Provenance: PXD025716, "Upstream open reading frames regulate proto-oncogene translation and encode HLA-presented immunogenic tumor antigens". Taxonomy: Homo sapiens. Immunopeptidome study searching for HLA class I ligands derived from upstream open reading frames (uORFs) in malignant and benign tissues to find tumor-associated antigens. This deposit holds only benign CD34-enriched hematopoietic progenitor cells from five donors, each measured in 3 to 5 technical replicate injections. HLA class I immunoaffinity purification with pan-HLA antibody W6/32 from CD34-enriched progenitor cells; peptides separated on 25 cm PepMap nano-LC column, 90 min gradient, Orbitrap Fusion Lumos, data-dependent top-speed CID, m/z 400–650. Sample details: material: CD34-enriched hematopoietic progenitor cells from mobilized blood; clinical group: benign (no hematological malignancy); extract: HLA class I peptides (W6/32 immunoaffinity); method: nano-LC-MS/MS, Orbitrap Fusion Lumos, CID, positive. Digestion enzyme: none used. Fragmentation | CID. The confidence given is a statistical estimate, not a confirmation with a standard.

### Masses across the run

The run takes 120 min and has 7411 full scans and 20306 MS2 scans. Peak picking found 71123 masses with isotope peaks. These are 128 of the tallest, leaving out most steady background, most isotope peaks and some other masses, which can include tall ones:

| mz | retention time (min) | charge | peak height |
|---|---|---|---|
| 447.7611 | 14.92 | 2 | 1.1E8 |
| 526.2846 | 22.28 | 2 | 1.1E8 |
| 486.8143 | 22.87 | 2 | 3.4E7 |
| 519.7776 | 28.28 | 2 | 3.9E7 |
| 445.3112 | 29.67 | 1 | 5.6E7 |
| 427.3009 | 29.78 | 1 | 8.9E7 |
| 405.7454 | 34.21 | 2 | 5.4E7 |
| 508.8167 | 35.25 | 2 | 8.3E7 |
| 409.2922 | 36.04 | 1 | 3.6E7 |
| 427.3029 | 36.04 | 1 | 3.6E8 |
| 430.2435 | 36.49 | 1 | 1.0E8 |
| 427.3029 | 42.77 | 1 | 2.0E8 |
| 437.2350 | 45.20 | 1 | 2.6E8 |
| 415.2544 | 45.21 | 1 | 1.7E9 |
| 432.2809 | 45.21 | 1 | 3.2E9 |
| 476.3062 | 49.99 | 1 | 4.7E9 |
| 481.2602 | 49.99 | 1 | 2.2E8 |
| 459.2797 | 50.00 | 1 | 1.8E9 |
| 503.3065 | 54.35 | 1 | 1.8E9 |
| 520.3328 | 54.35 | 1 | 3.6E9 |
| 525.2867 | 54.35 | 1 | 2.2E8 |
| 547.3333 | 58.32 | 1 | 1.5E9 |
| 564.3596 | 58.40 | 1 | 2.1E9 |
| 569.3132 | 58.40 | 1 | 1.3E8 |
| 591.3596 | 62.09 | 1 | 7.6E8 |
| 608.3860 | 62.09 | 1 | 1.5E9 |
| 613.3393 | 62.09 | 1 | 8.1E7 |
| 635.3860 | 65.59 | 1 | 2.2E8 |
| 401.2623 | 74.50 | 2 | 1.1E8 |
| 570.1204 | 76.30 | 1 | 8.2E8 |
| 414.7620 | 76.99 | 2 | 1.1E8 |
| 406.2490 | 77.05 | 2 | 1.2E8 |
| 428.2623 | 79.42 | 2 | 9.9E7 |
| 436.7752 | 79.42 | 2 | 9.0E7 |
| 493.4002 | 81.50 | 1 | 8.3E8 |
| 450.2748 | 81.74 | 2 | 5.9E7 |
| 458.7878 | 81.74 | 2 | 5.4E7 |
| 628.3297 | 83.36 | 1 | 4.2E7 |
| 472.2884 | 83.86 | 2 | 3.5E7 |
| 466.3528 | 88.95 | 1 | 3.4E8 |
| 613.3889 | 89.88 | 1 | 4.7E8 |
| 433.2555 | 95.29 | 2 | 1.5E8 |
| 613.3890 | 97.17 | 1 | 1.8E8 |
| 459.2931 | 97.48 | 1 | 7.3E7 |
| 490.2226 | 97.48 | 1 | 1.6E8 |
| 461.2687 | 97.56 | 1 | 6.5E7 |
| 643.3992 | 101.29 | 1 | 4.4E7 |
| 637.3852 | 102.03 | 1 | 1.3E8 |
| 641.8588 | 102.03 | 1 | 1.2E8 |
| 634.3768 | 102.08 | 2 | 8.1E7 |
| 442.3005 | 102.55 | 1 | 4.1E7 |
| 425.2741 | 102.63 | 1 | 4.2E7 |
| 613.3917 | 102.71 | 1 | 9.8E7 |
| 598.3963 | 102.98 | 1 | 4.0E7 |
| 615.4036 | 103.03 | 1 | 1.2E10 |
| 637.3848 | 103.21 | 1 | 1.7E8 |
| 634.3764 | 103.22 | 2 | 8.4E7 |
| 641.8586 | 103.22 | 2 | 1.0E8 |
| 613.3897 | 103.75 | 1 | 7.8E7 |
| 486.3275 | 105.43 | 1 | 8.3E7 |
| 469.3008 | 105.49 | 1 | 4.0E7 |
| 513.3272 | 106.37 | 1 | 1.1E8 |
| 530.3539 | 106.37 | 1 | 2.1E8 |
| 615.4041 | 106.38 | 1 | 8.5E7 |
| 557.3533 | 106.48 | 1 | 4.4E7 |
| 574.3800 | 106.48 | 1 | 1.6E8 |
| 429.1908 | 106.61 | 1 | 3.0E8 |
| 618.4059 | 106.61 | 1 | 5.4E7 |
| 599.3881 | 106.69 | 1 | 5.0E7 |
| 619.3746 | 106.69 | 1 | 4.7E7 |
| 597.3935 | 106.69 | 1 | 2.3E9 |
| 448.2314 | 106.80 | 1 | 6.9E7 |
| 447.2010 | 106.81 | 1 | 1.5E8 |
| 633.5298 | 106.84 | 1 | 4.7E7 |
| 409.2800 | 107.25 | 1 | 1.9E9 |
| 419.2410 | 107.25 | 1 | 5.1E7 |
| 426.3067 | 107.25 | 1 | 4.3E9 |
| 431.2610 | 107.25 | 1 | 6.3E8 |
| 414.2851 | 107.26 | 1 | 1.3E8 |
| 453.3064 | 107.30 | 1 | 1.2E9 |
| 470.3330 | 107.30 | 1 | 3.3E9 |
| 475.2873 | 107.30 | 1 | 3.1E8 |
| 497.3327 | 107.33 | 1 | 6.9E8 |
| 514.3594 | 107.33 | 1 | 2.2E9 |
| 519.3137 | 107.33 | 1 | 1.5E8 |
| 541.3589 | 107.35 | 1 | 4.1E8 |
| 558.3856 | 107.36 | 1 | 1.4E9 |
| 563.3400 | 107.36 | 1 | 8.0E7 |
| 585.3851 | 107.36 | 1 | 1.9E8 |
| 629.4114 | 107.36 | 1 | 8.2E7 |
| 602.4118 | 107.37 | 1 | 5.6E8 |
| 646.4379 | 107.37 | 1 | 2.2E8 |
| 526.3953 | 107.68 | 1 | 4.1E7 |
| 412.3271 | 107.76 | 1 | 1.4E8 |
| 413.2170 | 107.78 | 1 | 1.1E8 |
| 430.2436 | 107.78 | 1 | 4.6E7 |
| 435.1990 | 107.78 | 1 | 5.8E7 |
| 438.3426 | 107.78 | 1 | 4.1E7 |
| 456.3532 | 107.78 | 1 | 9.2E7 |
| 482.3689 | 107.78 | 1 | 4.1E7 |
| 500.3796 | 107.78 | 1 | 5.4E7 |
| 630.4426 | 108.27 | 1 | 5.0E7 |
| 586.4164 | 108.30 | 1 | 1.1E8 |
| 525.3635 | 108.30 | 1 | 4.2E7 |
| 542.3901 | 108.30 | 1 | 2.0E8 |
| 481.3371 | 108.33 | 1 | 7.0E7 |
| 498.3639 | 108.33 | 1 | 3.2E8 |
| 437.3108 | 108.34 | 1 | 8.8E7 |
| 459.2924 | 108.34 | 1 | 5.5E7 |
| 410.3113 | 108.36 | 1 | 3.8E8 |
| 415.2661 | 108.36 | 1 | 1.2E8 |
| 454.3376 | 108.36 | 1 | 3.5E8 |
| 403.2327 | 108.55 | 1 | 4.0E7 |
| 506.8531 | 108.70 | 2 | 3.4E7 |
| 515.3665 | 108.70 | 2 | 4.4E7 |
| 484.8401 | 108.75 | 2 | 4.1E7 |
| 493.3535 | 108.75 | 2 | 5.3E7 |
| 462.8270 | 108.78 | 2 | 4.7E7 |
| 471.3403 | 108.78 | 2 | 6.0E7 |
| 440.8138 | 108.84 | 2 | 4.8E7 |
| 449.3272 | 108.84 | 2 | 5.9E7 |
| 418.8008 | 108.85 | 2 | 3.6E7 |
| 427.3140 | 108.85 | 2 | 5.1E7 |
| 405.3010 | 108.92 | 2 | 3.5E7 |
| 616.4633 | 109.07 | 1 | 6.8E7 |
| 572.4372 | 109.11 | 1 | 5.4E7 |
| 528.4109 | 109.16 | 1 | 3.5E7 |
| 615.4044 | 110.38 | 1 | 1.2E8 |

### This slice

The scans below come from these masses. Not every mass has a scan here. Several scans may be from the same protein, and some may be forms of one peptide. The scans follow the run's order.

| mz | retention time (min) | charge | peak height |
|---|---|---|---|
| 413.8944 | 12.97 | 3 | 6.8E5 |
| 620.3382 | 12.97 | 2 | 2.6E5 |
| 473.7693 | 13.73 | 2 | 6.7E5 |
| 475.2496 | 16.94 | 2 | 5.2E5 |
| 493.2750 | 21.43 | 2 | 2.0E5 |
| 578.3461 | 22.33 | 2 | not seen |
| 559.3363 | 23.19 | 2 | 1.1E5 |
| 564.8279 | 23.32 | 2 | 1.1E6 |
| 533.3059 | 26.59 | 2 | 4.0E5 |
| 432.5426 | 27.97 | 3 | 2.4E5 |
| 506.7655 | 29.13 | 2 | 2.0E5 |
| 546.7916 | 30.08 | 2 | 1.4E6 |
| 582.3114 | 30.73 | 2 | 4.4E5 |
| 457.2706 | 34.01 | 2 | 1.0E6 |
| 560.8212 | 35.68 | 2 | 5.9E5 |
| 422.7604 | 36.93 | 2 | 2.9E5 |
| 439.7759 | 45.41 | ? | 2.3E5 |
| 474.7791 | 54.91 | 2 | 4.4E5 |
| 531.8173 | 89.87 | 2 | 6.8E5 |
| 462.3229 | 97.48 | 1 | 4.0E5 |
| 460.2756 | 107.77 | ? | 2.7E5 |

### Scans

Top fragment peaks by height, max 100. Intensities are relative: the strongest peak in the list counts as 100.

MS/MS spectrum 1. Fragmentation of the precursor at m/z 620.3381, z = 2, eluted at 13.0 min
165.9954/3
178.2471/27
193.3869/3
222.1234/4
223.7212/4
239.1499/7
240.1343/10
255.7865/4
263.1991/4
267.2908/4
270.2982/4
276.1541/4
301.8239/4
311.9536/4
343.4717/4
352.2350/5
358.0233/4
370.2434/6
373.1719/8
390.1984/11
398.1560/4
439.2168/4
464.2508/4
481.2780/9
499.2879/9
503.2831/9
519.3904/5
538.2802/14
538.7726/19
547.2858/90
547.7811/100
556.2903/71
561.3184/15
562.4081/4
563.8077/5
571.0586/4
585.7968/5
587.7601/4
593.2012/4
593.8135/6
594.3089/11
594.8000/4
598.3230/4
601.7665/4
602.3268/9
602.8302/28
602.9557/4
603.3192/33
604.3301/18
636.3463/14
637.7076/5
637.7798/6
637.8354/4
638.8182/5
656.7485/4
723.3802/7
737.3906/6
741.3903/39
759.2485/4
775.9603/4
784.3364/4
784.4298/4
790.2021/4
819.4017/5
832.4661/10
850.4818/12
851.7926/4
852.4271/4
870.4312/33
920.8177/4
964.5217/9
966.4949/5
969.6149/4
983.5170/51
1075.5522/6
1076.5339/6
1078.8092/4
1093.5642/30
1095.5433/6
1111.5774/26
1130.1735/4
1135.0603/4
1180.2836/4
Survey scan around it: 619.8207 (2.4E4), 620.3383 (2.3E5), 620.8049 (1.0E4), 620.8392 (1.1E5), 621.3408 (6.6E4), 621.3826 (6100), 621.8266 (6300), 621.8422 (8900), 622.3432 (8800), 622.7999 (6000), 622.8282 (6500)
Rank 1: KQIEHTLNEK (99%)
Source protein: cAMP-dependent protein kinase catalytic subunit alpha (PRKACA, P17612) (or a close relative)
Assigned peaks: 276.1541 = y2+, 390.1984 = y3+, 503.2831 = y4+, 604.3301 = y5+, 741.3903 = y6+, 870.4312 = y7+, 983.5170 = y8+, 1111.5774 = y9+, 556.2903 = y9++, 370.2434 = b3+, 499.2879 = b4+, 636.3463 = b5+, 737.3906 = b6+, 850.4818 = b7+, 964.5217 = b8+, 1093.5642 = b9+, 547.2858 = b9++, 373.1719 = y3-NH3+, 723.3802 = y6-H2O+, 852.4271 = y7-H2O+, 966.4949 = y8-NH3+, 547.7811 = y9-NH3++, 239.1499 = b2-H2O+, 240.1343 = b2-NH3+, 352.2350 = b3-H2O+, 481.2780 = b4-H2O+, 832.4661 = b7-H2O+, 1075.5522 = b9-H2O+, 1076.5339 = b9-NH3+, 538.2802 = b9-H2O++, 538.7726 = b9-NH3++

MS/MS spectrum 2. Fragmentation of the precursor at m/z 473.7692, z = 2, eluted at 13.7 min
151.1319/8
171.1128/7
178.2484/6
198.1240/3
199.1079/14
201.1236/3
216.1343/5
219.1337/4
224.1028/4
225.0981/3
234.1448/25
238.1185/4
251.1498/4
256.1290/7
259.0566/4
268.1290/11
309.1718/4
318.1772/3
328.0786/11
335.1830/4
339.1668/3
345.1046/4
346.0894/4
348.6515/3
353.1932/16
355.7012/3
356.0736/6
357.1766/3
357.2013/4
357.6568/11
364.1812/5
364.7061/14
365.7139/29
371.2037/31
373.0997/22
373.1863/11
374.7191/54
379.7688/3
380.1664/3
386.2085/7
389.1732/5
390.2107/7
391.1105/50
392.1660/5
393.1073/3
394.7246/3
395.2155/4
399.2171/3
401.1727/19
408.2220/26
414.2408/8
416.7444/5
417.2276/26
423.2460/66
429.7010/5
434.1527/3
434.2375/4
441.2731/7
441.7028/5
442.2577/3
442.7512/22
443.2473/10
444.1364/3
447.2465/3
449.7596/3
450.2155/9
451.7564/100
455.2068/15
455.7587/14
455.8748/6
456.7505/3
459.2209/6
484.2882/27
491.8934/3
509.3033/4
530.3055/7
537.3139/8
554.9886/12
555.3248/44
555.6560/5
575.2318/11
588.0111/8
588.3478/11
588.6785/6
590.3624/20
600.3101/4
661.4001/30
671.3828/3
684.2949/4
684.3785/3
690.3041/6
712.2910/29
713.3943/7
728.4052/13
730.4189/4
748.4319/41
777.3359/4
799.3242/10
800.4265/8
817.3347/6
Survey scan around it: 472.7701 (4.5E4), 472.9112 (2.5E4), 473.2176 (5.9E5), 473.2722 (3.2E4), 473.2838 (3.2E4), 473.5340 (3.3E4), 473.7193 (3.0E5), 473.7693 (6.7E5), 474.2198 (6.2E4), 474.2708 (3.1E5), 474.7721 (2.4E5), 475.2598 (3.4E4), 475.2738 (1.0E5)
Rank 1: TPSASRKSL (99%)
Source protein: Nucleoporin NUP188 (NUP188, Q5SRE5)
Assigned peaks: 219.1337 = y2+, 590.3624 = y5+, 661.4001 = y6+, 748.4319 = y7+, 374.7191 = y7++, 423.2460 = y8++, 199.1079 = b2+, 357.1766 = b4+, 600.3101 = b6+, 728.4052 = b7+, 364.7061 = b7++, 408.2220 = b8++, 201.1236 = y2-H2O+, 730.4189 = y7-H2O+, 365.7139 = y7-H2O++, 414.2408 = y8-H2O++, 268.1290 = b3-H2O+, 339.1668 = b4-H2O+, 355.7012 = b7-H2O++, 399.2171 = b8-H2O++, 171.1128 = a2+, 238.1185 = int PSA-H2O, 256.1290 = int PSA

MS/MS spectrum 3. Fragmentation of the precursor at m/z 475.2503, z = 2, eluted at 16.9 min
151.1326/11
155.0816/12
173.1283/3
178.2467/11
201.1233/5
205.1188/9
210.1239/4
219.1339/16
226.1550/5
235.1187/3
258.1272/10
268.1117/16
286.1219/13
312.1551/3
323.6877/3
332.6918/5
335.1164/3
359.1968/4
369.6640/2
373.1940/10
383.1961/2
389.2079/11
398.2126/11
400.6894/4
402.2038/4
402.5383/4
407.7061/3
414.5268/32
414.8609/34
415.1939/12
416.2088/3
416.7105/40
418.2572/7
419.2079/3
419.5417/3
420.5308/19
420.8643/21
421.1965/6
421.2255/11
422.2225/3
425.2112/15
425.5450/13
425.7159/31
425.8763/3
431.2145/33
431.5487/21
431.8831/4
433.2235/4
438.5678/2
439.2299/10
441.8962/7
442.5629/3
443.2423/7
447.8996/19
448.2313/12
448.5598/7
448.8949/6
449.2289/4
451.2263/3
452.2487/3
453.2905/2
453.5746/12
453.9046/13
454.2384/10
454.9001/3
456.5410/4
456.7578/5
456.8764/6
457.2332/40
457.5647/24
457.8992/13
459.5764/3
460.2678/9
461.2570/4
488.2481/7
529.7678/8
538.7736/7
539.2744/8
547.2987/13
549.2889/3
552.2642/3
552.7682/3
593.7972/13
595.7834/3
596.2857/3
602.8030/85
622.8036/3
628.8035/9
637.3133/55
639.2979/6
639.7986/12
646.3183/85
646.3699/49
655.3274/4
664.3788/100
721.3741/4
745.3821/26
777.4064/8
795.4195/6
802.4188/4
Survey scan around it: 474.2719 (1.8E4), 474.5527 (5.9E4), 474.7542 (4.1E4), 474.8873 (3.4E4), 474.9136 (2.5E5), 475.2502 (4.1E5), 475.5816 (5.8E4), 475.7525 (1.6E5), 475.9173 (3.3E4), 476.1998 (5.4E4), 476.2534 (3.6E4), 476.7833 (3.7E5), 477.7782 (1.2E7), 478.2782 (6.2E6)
Rank 1: GPMPKPHSV (99%)
Source protein: Vesicle-associated membrane protein-associated protein A (VAPA, Q9P0L0)
Assigned peaks: 205.1188 = y2+, 439.2299 = y4+, 664.3788 = y6+, 332.6918 = y6++, 795.4195 = y7+, 398.2126 = y7++, 155.0816 = b2+, 286.1219 = b3+, 745.3821 = b7+, 373.1940 = b7++, 416.7105 = b8++, 646.3699 = y6-H2O+, 323.6877 = y6-H2O++, 777.4064 = y7-H2O+, 389.2079 = y7-H2O++, 268.1117 = b3-H2O+, 407.7061 = b8-H2O++, 258.1272 = a3+, 460.2678 = int PKPH, 547.2987 = int PKPHS

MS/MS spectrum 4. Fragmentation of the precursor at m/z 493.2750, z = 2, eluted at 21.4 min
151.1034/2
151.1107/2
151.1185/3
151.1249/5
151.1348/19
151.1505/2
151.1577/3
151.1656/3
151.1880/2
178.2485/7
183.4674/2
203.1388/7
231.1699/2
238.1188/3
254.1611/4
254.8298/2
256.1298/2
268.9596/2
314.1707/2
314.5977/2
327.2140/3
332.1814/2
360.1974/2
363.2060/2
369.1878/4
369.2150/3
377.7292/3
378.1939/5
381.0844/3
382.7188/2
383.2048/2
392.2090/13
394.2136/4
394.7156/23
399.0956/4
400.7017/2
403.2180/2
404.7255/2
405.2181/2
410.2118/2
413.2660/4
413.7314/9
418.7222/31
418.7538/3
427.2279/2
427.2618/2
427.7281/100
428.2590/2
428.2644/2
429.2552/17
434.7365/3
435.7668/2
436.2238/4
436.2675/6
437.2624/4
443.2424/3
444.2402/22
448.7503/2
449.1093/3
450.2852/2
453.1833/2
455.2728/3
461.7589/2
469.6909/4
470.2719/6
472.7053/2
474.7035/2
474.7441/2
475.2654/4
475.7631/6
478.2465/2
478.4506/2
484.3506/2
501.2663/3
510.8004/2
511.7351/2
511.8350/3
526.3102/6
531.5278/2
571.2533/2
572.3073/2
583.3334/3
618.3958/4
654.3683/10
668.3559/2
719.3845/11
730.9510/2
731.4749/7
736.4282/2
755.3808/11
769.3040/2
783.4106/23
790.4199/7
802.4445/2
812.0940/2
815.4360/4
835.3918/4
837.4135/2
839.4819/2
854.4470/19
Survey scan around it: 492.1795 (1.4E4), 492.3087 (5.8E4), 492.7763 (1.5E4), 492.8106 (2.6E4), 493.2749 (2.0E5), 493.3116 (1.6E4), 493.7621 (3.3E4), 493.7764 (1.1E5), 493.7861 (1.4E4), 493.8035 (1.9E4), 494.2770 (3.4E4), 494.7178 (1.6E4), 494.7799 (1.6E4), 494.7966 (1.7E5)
Rank 1: AVRQAGAEAL (99%)
Source protein: Stalled ribosome sensor GCN1 (GCN1, Q92616)
Assigned peaks: 203.1388 = y2+, 332.1814 = y3+, 403.2180 = y4+, 815.4360 = y8+, 327.2140 = b3+, 455.2728 = b4+, 526.3102 = b5+, 583.3334 = b6+, 654.3683 = b7+, 783.4106 = b8+, 392.2090 = b8++, 854.4470 = b9+, 427.7281 = b9++, 314.1707 = y3-H2O+, 448.7503 = y9-H2O++, 437.2624 = b4-H2O+, 383.2048 = b8-H2O++, 837.4135 = b9-NH3+, 418.7222 = b9-H2O++
Probable second peptide in the scan: SPALKTTRL (2+), giving 256.1298 = b3+, 369.2150 = b4+, 618.3958 = y5+, 731.4749 = y6+

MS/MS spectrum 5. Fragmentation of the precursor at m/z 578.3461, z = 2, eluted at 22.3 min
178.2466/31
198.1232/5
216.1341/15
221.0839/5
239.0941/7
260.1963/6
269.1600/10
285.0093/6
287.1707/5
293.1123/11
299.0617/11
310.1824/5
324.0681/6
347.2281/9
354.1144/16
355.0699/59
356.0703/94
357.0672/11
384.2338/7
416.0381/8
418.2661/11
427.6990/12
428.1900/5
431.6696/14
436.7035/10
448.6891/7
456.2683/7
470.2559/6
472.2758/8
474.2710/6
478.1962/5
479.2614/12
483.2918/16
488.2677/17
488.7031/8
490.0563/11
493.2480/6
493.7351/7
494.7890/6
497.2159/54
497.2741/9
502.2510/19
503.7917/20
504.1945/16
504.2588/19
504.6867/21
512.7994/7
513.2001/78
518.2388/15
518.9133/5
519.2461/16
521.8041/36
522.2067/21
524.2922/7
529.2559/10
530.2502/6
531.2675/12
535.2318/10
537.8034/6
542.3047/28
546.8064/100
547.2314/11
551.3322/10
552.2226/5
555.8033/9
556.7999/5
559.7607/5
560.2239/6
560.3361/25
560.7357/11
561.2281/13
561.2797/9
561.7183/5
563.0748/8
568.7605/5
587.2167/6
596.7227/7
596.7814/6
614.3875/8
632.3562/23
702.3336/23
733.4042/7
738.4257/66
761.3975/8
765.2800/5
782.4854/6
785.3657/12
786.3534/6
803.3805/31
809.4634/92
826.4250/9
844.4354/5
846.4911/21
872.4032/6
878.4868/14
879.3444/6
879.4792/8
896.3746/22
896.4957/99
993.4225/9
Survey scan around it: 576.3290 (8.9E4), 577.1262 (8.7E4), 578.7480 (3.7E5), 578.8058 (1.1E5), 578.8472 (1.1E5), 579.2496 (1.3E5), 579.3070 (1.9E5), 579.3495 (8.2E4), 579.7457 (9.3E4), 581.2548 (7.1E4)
Rank 1: RVQGTPVASKL (99%)
Source protein: Dimethyladenosine transferase (DIMT1, Q9UNQ2)
Assigned peaks: 260.1963 = y2+, 347.2281 = y3+, 418.2661 = y4+, 614.3875 = y6+, 384.2338 = b3+, 542.3047 = b5+, 738.4257 = b7+, 809.4634 = b8+, 896.4957 = b9+, 512.7994 = b10++, 524.2922 = b5-H2O+, 878.4868 = b9-H2O+, 503.7917 = b10-H2O++, 269.1600 = int ASK-H2O, 287.1707 = int ASK, 483.2918 = int PVASK

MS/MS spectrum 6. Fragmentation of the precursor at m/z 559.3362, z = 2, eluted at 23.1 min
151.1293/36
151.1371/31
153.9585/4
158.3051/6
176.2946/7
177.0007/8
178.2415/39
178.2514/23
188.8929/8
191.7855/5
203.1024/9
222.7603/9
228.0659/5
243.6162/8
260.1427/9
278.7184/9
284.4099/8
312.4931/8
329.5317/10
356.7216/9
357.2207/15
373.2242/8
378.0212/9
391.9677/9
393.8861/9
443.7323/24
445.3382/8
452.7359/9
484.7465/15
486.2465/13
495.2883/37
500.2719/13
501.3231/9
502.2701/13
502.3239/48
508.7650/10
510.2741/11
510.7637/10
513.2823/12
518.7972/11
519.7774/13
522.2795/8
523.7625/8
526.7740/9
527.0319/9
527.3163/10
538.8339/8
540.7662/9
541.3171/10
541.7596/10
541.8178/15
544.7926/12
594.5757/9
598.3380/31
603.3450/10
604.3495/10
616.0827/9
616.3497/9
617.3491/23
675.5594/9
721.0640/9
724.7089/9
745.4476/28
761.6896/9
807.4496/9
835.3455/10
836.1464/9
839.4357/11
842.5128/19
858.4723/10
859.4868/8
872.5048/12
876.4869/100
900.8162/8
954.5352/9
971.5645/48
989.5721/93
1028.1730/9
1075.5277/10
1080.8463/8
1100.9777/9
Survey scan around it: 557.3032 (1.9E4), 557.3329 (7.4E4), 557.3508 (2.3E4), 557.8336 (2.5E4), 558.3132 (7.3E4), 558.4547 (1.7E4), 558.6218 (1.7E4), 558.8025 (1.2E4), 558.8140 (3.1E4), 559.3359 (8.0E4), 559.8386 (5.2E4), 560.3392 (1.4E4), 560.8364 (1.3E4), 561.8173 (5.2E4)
Rank 1: KIMKDILEK (99%)
Source protein: Heat shock protein HSP 90-alpha (HSP90AA1, P07900)
Assigned peaks: 502.3239 = y4+, 617.3491 = y5+, 745.4476 = y6+, 876.4869 = y7+, 989.5721 = y8+, 495.2883 = y8++, 373.2242 = b3+, 501.3231 = b4+, 616.3497 = b5+, 842.5128 = b7+, 971.5645 = b8+, 858.4723 = y7-H2O+, 598.3380 = b5-H2O+, 954.5352 = b8-NH3+

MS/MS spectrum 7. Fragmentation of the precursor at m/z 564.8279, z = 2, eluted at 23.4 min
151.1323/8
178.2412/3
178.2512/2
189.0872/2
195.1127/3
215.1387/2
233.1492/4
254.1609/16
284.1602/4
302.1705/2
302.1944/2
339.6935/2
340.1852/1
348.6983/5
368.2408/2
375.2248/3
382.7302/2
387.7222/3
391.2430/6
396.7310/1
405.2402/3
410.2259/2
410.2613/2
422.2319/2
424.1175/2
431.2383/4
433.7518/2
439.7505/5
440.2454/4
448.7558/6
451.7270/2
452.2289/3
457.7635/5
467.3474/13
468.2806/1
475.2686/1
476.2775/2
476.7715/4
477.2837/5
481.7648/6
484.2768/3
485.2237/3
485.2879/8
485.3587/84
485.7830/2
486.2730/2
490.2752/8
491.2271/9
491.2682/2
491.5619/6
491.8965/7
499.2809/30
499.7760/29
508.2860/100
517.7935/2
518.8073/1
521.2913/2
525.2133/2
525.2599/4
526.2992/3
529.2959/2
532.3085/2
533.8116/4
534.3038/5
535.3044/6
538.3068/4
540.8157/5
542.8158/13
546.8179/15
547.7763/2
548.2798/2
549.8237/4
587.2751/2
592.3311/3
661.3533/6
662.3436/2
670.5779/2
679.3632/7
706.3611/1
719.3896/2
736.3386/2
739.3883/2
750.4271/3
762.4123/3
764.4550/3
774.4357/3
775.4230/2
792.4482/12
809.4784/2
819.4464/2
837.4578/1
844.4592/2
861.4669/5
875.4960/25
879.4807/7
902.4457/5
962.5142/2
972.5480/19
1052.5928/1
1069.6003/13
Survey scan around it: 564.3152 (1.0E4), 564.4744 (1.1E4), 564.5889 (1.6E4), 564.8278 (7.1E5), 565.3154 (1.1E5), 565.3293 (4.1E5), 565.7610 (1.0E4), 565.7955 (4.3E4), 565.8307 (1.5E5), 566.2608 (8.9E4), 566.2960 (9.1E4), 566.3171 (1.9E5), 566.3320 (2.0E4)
Rank 1: RPRAGASISTL (99%)
Source protein: Dynactin subunit 4 (DCTN4, Q9UJW0)
Assigned peaks: 233.1492 = y2+, 719.3896 = y8+, 875.4960 = y9+, 972.5480 = y10+, 254.1609 = b2+, 410.2613 = b3+, 348.6983 = b7++, 809.4784 = b8+, 405.2402 = b8++, 448.7558 = b9++, 499.2809 = b10++, 215.1387 = y2-H2O+, 302.1705 = y3-H2O+, 521.2913 = b5-NH3+, 592.3311 = b6-NH3+, 679.3632 = b7-NH3+, 339.6935 = b7-H2O++, 340.1852 = b7-NH3++, 792.4482 = b8-NH3+, 396.7310 = b8-NH3++, 879.4807 = b9-NH3+, 439.7505 = b9-H2O++, 440.2454 = b9-NH3++, 490.2752 = b10-H2O++

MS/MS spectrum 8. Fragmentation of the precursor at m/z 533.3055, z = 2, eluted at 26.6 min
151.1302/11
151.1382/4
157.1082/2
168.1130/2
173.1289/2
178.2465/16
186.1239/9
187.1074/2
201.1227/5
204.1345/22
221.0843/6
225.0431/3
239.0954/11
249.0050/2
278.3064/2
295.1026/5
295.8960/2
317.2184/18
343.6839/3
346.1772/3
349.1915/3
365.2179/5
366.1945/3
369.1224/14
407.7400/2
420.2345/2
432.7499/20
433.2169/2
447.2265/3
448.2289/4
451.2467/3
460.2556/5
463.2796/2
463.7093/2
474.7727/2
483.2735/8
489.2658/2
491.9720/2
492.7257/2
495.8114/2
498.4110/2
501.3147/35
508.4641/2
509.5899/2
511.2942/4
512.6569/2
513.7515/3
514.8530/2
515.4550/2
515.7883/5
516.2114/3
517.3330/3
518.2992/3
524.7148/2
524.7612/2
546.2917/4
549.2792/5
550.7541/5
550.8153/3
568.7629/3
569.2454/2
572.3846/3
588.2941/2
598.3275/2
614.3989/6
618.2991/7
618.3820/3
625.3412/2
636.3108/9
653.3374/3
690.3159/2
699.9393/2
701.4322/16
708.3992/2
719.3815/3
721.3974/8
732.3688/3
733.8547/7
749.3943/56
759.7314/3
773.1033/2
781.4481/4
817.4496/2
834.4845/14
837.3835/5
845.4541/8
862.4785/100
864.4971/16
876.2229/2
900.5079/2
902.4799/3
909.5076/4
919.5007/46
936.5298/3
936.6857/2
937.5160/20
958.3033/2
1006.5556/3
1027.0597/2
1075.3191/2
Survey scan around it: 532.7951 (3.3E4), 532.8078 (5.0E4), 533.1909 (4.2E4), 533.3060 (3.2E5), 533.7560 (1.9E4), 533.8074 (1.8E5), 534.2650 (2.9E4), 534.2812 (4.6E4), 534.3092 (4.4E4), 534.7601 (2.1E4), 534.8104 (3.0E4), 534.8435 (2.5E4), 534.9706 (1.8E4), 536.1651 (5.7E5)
Rank 1: RQYTSLLGK (99%)
Source protein: Diablo IAP-binding mitochondrial protein (DIABLO, Q9NR28)
Assigned peaks: 204.1345 = y2+, 317.2184 = y3+, 517.3330 = y5+, 618.3820 = y6+, 781.4481 = y7+, 909.5076 = y8+, 448.2289 = b3+, 549.2792 = b4+, 636.3108 = b5+, 749.3943 = b6+, 862.4785 = b7+, 919.5007 = b8+, 460.2556 = b8++, 186.1239 = y2-H2O+, 187.1074 = y2-NH3+, 618.2991 = b5-H2O+, 732.3688 = b6-NH3+, 366.1945 = b6-H2O++, 845.4541 = b7-NH3+, 902.4799 = b8-NH3+, 451.2467 = b8-H2O++, 420.2345 = a3+, 721.3974 = a6+, 834.4845 = a7+, 173.1289 = int SL-CO, 201.1227 = int SL

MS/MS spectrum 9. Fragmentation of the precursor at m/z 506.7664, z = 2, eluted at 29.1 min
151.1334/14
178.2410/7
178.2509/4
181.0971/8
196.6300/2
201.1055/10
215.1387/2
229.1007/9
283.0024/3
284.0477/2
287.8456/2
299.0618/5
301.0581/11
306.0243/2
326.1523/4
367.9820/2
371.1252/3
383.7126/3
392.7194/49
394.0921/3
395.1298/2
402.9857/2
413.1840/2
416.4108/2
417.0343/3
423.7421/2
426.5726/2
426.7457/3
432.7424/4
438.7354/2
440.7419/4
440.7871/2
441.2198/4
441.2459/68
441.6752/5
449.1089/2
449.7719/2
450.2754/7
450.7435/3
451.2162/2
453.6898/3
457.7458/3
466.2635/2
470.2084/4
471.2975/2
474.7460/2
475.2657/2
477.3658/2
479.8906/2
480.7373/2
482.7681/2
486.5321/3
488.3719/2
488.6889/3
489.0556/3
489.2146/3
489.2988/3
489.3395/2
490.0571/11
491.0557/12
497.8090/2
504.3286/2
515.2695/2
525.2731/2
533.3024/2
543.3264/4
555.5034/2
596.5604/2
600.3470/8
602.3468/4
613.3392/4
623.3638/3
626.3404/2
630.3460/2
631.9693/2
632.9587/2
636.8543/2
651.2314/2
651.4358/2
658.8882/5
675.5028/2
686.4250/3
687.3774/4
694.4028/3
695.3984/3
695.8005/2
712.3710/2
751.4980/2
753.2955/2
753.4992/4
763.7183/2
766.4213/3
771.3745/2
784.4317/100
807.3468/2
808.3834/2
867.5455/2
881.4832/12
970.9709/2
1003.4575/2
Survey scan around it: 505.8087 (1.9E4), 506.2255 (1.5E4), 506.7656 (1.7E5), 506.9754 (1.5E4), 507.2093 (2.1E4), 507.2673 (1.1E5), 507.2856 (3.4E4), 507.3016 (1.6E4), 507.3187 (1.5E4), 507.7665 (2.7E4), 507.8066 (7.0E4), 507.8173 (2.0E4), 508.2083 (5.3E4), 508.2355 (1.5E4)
Rank 1: MPPSGPRGTL (99%)
Source protein: Nucleobindin-1 (NUCB1, Q02818)
Assigned peaks: 543.3264 = y5+, 600.3470 = y6+, 687.3774 = y7+, 784.4317 = y8+, 392.7194 = y8++, 881.4832 = y9+, 441.2459 = y9++, 229.1007 = b2+, 326.1523 = b3+, 413.1840 = b4+, 470.2084 = b5+, 441.2198 = b9++, 215.1387 = y2-H2O+, 766.4213 = y8-H2O+, 383.7126 = y8-H2O++, 201.1055 = a2+

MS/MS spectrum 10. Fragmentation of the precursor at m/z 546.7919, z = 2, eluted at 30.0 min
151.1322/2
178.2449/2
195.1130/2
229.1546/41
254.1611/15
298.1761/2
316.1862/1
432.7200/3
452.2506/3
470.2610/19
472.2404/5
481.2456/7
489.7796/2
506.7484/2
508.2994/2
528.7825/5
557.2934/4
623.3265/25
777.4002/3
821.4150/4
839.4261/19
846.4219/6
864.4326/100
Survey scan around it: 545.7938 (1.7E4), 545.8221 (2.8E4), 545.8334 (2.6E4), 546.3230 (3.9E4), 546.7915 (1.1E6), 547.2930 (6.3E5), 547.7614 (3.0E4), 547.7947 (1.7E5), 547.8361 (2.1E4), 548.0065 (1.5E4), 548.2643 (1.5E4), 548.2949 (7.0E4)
Rank 1: RPGPQSPGSPL (99%)
Source protein: Putative neutrophil cytosol factor 1B (NCF1B, A6NI72) (or a close relative)
Assigned peaks: 229.1546 = y2+, 316.1862 = y3+, 470.2610 = y5+, 557.2934 = y6+, 839.4261 = y9+, 254.1611 = b2+, 623.3265 = b6+, 777.4002 = b8+, 864.4326 = b9+, 432.7200 = b9++, 481.2456 = b10++, 298.1761 = y3-H2O+, 452.2506 = y5-H2O+, 821.4150 = y9-H2O+, 846.4219 = b9-H2O+, 472.2404 = b10-H2O++

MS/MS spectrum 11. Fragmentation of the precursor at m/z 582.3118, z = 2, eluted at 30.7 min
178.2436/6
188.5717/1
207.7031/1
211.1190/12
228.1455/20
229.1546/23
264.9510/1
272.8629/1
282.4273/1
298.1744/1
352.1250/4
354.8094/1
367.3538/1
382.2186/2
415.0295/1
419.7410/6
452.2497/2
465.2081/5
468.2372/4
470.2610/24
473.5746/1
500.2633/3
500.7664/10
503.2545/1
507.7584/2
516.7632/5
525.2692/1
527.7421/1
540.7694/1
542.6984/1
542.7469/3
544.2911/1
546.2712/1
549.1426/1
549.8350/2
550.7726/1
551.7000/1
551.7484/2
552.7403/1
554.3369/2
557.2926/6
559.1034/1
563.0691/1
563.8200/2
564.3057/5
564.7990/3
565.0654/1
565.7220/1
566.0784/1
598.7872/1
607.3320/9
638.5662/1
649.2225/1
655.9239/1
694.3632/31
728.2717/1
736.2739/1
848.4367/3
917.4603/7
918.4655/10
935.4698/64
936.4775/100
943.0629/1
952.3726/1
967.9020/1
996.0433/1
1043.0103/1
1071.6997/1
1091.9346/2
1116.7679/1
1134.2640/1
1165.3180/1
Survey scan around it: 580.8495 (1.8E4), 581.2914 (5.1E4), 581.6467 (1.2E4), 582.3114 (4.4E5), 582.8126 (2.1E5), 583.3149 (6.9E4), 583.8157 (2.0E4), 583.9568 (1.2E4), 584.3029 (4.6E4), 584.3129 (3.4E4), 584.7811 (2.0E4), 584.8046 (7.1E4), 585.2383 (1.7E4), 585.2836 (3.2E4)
Against scan 10, this peptide measures about 71.04 Da heavier. Shared peaks include scan 10's y2+, y5+ and y6+. Moved by the same mass, divided by the ion's charge: scan 10's b6+ to 694.3632 (b7+ here), b8+ to 848.4367 (b9+ here), b9+ to 935.4698 (b10+ here), b9++ to 468.2372 (b10++ here), b10++ to 516.7632 (b11++ here).
Rank 1: ARPGPQSPGSPL (99%)
Source protein: Putative neutrophil cytosol factor 1B (NCF1B, A6NI72) (or a close relative)
Assigned peaks: 229.1546 = y2+, 470.2610 = y5+, 557.2926 = y6+, 936.4775 = y10+, 228.1455 = b2+, 382.2186 = b4+, 607.3320 = b6+, 694.3632 = b7+, 848.4367 = b9+, 935.4698 = b10+, 468.2372 = b10++, 516.7632 = b11++, 298.1744 = y3-H2O+, 452.2497 = y5-H2O+, 918.4655 = y10-H2O+, 211.1190 = b2-NH3+, 917.4603 = b10-H2O+, 507.7584 = b11-H2O++

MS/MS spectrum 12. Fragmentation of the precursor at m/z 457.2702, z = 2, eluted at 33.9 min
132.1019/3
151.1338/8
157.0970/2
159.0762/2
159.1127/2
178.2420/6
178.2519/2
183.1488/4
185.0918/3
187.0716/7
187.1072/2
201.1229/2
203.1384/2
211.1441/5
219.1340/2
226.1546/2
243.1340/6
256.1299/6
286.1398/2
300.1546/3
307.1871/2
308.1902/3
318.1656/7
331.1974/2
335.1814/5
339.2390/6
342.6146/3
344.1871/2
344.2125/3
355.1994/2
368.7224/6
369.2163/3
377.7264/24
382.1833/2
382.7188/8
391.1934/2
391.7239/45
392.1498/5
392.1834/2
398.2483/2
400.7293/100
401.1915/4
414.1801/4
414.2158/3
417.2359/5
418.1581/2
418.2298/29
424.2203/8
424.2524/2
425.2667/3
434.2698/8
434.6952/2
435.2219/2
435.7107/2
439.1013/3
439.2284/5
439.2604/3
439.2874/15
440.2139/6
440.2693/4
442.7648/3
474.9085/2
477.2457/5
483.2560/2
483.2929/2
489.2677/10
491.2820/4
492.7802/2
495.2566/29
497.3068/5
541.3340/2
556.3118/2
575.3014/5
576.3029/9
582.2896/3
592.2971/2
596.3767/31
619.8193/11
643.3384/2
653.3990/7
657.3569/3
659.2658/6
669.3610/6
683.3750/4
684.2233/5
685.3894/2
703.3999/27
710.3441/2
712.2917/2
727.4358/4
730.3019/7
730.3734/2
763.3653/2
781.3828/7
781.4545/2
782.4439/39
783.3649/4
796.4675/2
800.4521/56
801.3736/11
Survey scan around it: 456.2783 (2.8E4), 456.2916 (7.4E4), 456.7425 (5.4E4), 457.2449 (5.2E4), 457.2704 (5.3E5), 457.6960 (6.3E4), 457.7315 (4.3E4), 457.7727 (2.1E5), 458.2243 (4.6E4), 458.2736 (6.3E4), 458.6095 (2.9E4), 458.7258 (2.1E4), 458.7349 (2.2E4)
Rank 1: IPKSAVGEL (99%)
Source protein: Integrin beta-2 (ITGB2, P05107) (or a close relative)
Assigned peaks: 132.1019 = y1+, 318.1656 = y3+, 417.2359 = y4+, 575.3014 = y6+, 703.3999 = y7+, 800.4521 = y8+, 400.7293 = y8++, 211.1441 = b2+, 339.2390 = b3+, 497.3068 = b5+, 596.3767 = b6+, 653.3990 = b7+, 782.4439 = b8+, 391.7239 = b8++, 243.1340 = y2-H2O+, 300.1546 = y3-H2O+, 685.3894 = y7-H2O+, 382.7188 = b8-H2O++, 183.1488 = a2+, 157.0970 = int VG, 159.0762 = int SA, 187.0716 = int GE, 226.1546 = int PK, 286.1398 = int VGE, 483.2929 = int PKSAV

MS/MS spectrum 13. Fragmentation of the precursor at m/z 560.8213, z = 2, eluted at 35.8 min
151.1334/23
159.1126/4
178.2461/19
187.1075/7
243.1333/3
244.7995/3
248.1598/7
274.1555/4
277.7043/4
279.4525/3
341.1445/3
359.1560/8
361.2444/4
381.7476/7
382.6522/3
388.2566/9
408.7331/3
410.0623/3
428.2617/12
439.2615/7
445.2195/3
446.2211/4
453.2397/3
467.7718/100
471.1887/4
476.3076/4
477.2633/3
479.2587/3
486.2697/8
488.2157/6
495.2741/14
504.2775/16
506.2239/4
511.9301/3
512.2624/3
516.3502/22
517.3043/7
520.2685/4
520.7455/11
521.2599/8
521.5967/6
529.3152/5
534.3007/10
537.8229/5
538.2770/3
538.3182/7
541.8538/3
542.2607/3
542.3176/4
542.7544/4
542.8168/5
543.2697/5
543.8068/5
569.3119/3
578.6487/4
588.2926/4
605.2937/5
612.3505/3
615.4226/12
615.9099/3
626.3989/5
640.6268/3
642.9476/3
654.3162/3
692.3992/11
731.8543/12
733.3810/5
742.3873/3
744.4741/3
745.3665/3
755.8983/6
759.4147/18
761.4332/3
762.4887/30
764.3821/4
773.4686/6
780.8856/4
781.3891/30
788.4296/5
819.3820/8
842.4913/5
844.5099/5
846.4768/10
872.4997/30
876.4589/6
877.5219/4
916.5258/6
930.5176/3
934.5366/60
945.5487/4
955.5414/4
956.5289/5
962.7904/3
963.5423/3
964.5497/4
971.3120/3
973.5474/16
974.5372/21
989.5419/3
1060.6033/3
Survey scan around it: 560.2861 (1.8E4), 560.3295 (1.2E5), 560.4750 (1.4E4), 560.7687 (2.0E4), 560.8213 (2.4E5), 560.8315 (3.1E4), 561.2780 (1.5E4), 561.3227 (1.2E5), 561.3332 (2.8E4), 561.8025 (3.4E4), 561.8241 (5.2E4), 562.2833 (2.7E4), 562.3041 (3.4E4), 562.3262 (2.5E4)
Rank 1: SVGDFVKIQK (99%)
Source protein: Cilia- and flagella-associated protein 337 (CFAP337, Q8IV35)
Assigned peaks: 388.2566 = y3+, 516.3502 = y4+, 615.4226 = y5+, 762.4887 = y6+, 381.7476 = y6++, 877.5219 = y7+, 439.2615 = y7++, 934.5366 = y8+, 467.7718 = y8++, 517.3043 = y9++, 187.1075 = b2+, 359.1560 = b4+, 506.2239 = b5+, 605.2937 = b6+, 733.3810 = b7+, 846.4768 = b8+, 974.5372 = b9+, 916.5258 = y8-H2O+, 341.1445 = b4-H2O+, 488.2157 = b5-H2O+, 956.5289 = b9-H2O+, 479.2587 = b9-NH3++, 159.1126 = a2+
Probable second peptide in the scan: RTAVPSFLTK (2+), giving 248.1598 = y2+, 361.2444 = y3+, 428.2617 = b4+, 612.3505 = b6+, 692.3992 = y6+, 759.4147 = b7+, 872.4997 = b8+, 973.5474 = b9+

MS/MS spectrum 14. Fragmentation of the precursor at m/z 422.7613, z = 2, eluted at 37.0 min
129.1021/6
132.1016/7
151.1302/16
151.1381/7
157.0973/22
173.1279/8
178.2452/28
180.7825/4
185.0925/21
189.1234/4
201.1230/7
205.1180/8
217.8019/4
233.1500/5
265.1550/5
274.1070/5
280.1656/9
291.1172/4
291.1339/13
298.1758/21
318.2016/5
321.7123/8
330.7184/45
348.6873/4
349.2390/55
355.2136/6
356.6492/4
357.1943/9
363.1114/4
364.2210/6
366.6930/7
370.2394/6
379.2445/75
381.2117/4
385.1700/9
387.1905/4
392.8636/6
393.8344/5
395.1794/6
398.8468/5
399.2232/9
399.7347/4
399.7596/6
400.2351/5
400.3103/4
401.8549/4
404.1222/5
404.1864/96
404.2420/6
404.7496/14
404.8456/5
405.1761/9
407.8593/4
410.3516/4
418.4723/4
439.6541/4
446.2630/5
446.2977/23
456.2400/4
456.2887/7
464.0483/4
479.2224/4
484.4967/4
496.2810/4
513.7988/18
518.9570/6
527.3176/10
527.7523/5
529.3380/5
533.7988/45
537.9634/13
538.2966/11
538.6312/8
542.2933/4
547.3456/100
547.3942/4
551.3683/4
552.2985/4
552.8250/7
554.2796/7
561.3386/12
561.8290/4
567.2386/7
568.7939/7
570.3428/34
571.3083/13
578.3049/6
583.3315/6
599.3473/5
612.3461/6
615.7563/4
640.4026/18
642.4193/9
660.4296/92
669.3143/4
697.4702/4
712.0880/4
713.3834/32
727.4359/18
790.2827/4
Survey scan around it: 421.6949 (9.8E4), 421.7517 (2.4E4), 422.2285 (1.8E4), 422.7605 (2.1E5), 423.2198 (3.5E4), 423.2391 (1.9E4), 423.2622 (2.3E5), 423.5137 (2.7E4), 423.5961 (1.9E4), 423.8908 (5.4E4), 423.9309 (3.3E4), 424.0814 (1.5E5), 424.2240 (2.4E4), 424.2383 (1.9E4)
Rank 1: SPITKLSV (99%)
Source protein: Nuclear pore complex protein Nup133 (NUP133, Q8WUM0)
Assigned peaks: 205.1180 = y2+, 318.2016 = y3+, 446.2977 = y4+, 547.3456 = y5+, 660.4296 = y6+, 330.7184 = y6++, 379.2445 = y7++, 185.0925 = b2+, 298.1758 = b3+, 399.2232 = b4+, 527.3176 = b5+, 640.4026 = b6+, 727.4359 = b7+, 364.2210 = b7++, 529.3380 = y5-H2O+, 642.4193 = y6-H2O+, 321.7123 = y6-H2O++, 370.2394 = y7-H2O++, 280.1656 = b3-H2O+, 381.2117 = b4-H2O+, 355.2136 = b7-H2O++, 157.0973 = a2+, 173.1279 = int LS-CO, 201.1230 = int LS

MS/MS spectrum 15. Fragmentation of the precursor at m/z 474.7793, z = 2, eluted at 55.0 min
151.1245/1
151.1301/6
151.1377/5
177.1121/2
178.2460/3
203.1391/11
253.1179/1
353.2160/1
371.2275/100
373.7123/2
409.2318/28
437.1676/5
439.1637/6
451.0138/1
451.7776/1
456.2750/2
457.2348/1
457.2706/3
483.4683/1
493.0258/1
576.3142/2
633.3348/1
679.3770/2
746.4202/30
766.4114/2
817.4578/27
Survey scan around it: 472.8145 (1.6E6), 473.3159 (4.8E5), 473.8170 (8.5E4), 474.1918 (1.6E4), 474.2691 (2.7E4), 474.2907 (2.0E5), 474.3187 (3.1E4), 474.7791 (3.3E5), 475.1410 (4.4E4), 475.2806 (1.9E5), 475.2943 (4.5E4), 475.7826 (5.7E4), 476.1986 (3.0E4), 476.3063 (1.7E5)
Rank 1: HPLEVGLAL (99%)
Source protein: Mediator of RNA polymerase II transcription subunit 16 (MED16, Q9Y2X0)
Assigned peaks: 203.1391 = y2+, 576.3142 = b5+, 633.3348 = b6+, 746.4202 = b7+, 373.7123 = b7++, 817.4578 = b8+, 409.2318 = b8++

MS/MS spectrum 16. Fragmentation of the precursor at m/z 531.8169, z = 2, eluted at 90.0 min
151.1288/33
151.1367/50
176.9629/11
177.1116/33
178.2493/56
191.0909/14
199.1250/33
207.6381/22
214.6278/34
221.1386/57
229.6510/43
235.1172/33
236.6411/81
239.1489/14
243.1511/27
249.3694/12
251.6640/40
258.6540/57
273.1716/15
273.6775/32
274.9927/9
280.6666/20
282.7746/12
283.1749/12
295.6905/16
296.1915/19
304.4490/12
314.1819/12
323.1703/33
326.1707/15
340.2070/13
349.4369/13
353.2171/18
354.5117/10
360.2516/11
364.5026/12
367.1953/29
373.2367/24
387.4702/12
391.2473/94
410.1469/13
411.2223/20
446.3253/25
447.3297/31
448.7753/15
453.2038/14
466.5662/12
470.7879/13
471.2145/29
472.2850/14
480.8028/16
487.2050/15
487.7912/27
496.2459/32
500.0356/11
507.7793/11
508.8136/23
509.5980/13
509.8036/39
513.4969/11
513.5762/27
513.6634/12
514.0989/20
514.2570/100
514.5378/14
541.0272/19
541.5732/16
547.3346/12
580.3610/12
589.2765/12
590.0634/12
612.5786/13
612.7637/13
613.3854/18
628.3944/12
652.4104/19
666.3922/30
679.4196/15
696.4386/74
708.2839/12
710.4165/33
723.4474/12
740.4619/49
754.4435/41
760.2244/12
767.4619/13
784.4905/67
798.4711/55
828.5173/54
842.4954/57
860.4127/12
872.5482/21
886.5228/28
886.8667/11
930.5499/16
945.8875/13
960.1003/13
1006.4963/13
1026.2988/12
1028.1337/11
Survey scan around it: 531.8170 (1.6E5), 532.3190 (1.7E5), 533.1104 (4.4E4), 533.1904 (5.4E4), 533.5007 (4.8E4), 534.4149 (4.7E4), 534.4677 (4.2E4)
Rank 1: not identified

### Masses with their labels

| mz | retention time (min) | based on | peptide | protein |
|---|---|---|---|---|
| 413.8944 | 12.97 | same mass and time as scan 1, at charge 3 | KQIEHTLNEK | PRKACA (or a close relative) |
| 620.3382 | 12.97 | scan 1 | KQIEHTLNEK | PRKACA (or a close relative) |
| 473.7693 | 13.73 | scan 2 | TPSASRKSL | NUP188 |
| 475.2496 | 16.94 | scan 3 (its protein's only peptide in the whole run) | GPMPKPHSV | VAPA (rests on one peptide) |
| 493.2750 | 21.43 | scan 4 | AVRQAGAEAL | GCN1 |
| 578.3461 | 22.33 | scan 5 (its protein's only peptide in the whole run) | RVQGTPVASKL | DIMT1 (rests on one peptide) |
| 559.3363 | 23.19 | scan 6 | KIMKDILEK | HSP90AA1 |
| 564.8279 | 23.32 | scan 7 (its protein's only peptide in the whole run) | RPRAGASISTL | DCTN4 (rests on one peptide) |
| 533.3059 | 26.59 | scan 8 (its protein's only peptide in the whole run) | RQYTSLLGK | DIABLO (rests on one peptide) |
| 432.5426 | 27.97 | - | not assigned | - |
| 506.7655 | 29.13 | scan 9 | MPPSGPRGTL | NUCB1 |
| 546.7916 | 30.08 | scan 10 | RPGPQSPGSPL | NCF1B (or a close relative) |
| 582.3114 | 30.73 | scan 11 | ARPGPQSPGSPL | NCF1B (or a close relative) |
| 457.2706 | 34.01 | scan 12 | IPKSAVGEL | ITGB2 (or a close relative) |
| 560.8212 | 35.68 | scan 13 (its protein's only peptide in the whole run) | SVGDFVKIQK | CFAP337 (rests on one peptide) |
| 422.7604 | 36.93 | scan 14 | SPITKLSV | NUP133 |
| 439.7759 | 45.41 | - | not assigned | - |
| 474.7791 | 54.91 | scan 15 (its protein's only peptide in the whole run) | HPLEVGLAL | MED16 (rests on one peptide) |
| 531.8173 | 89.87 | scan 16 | not assigned | - |
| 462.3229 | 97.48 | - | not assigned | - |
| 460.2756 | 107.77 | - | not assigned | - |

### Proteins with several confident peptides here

- Scans 10 and 11: 2 peptides of Putative neutrophil cytosol factor 1B (NCF1B, A6NI72). These scans cover residues 340-351 of its 391 residues. Each could also come from a close relative.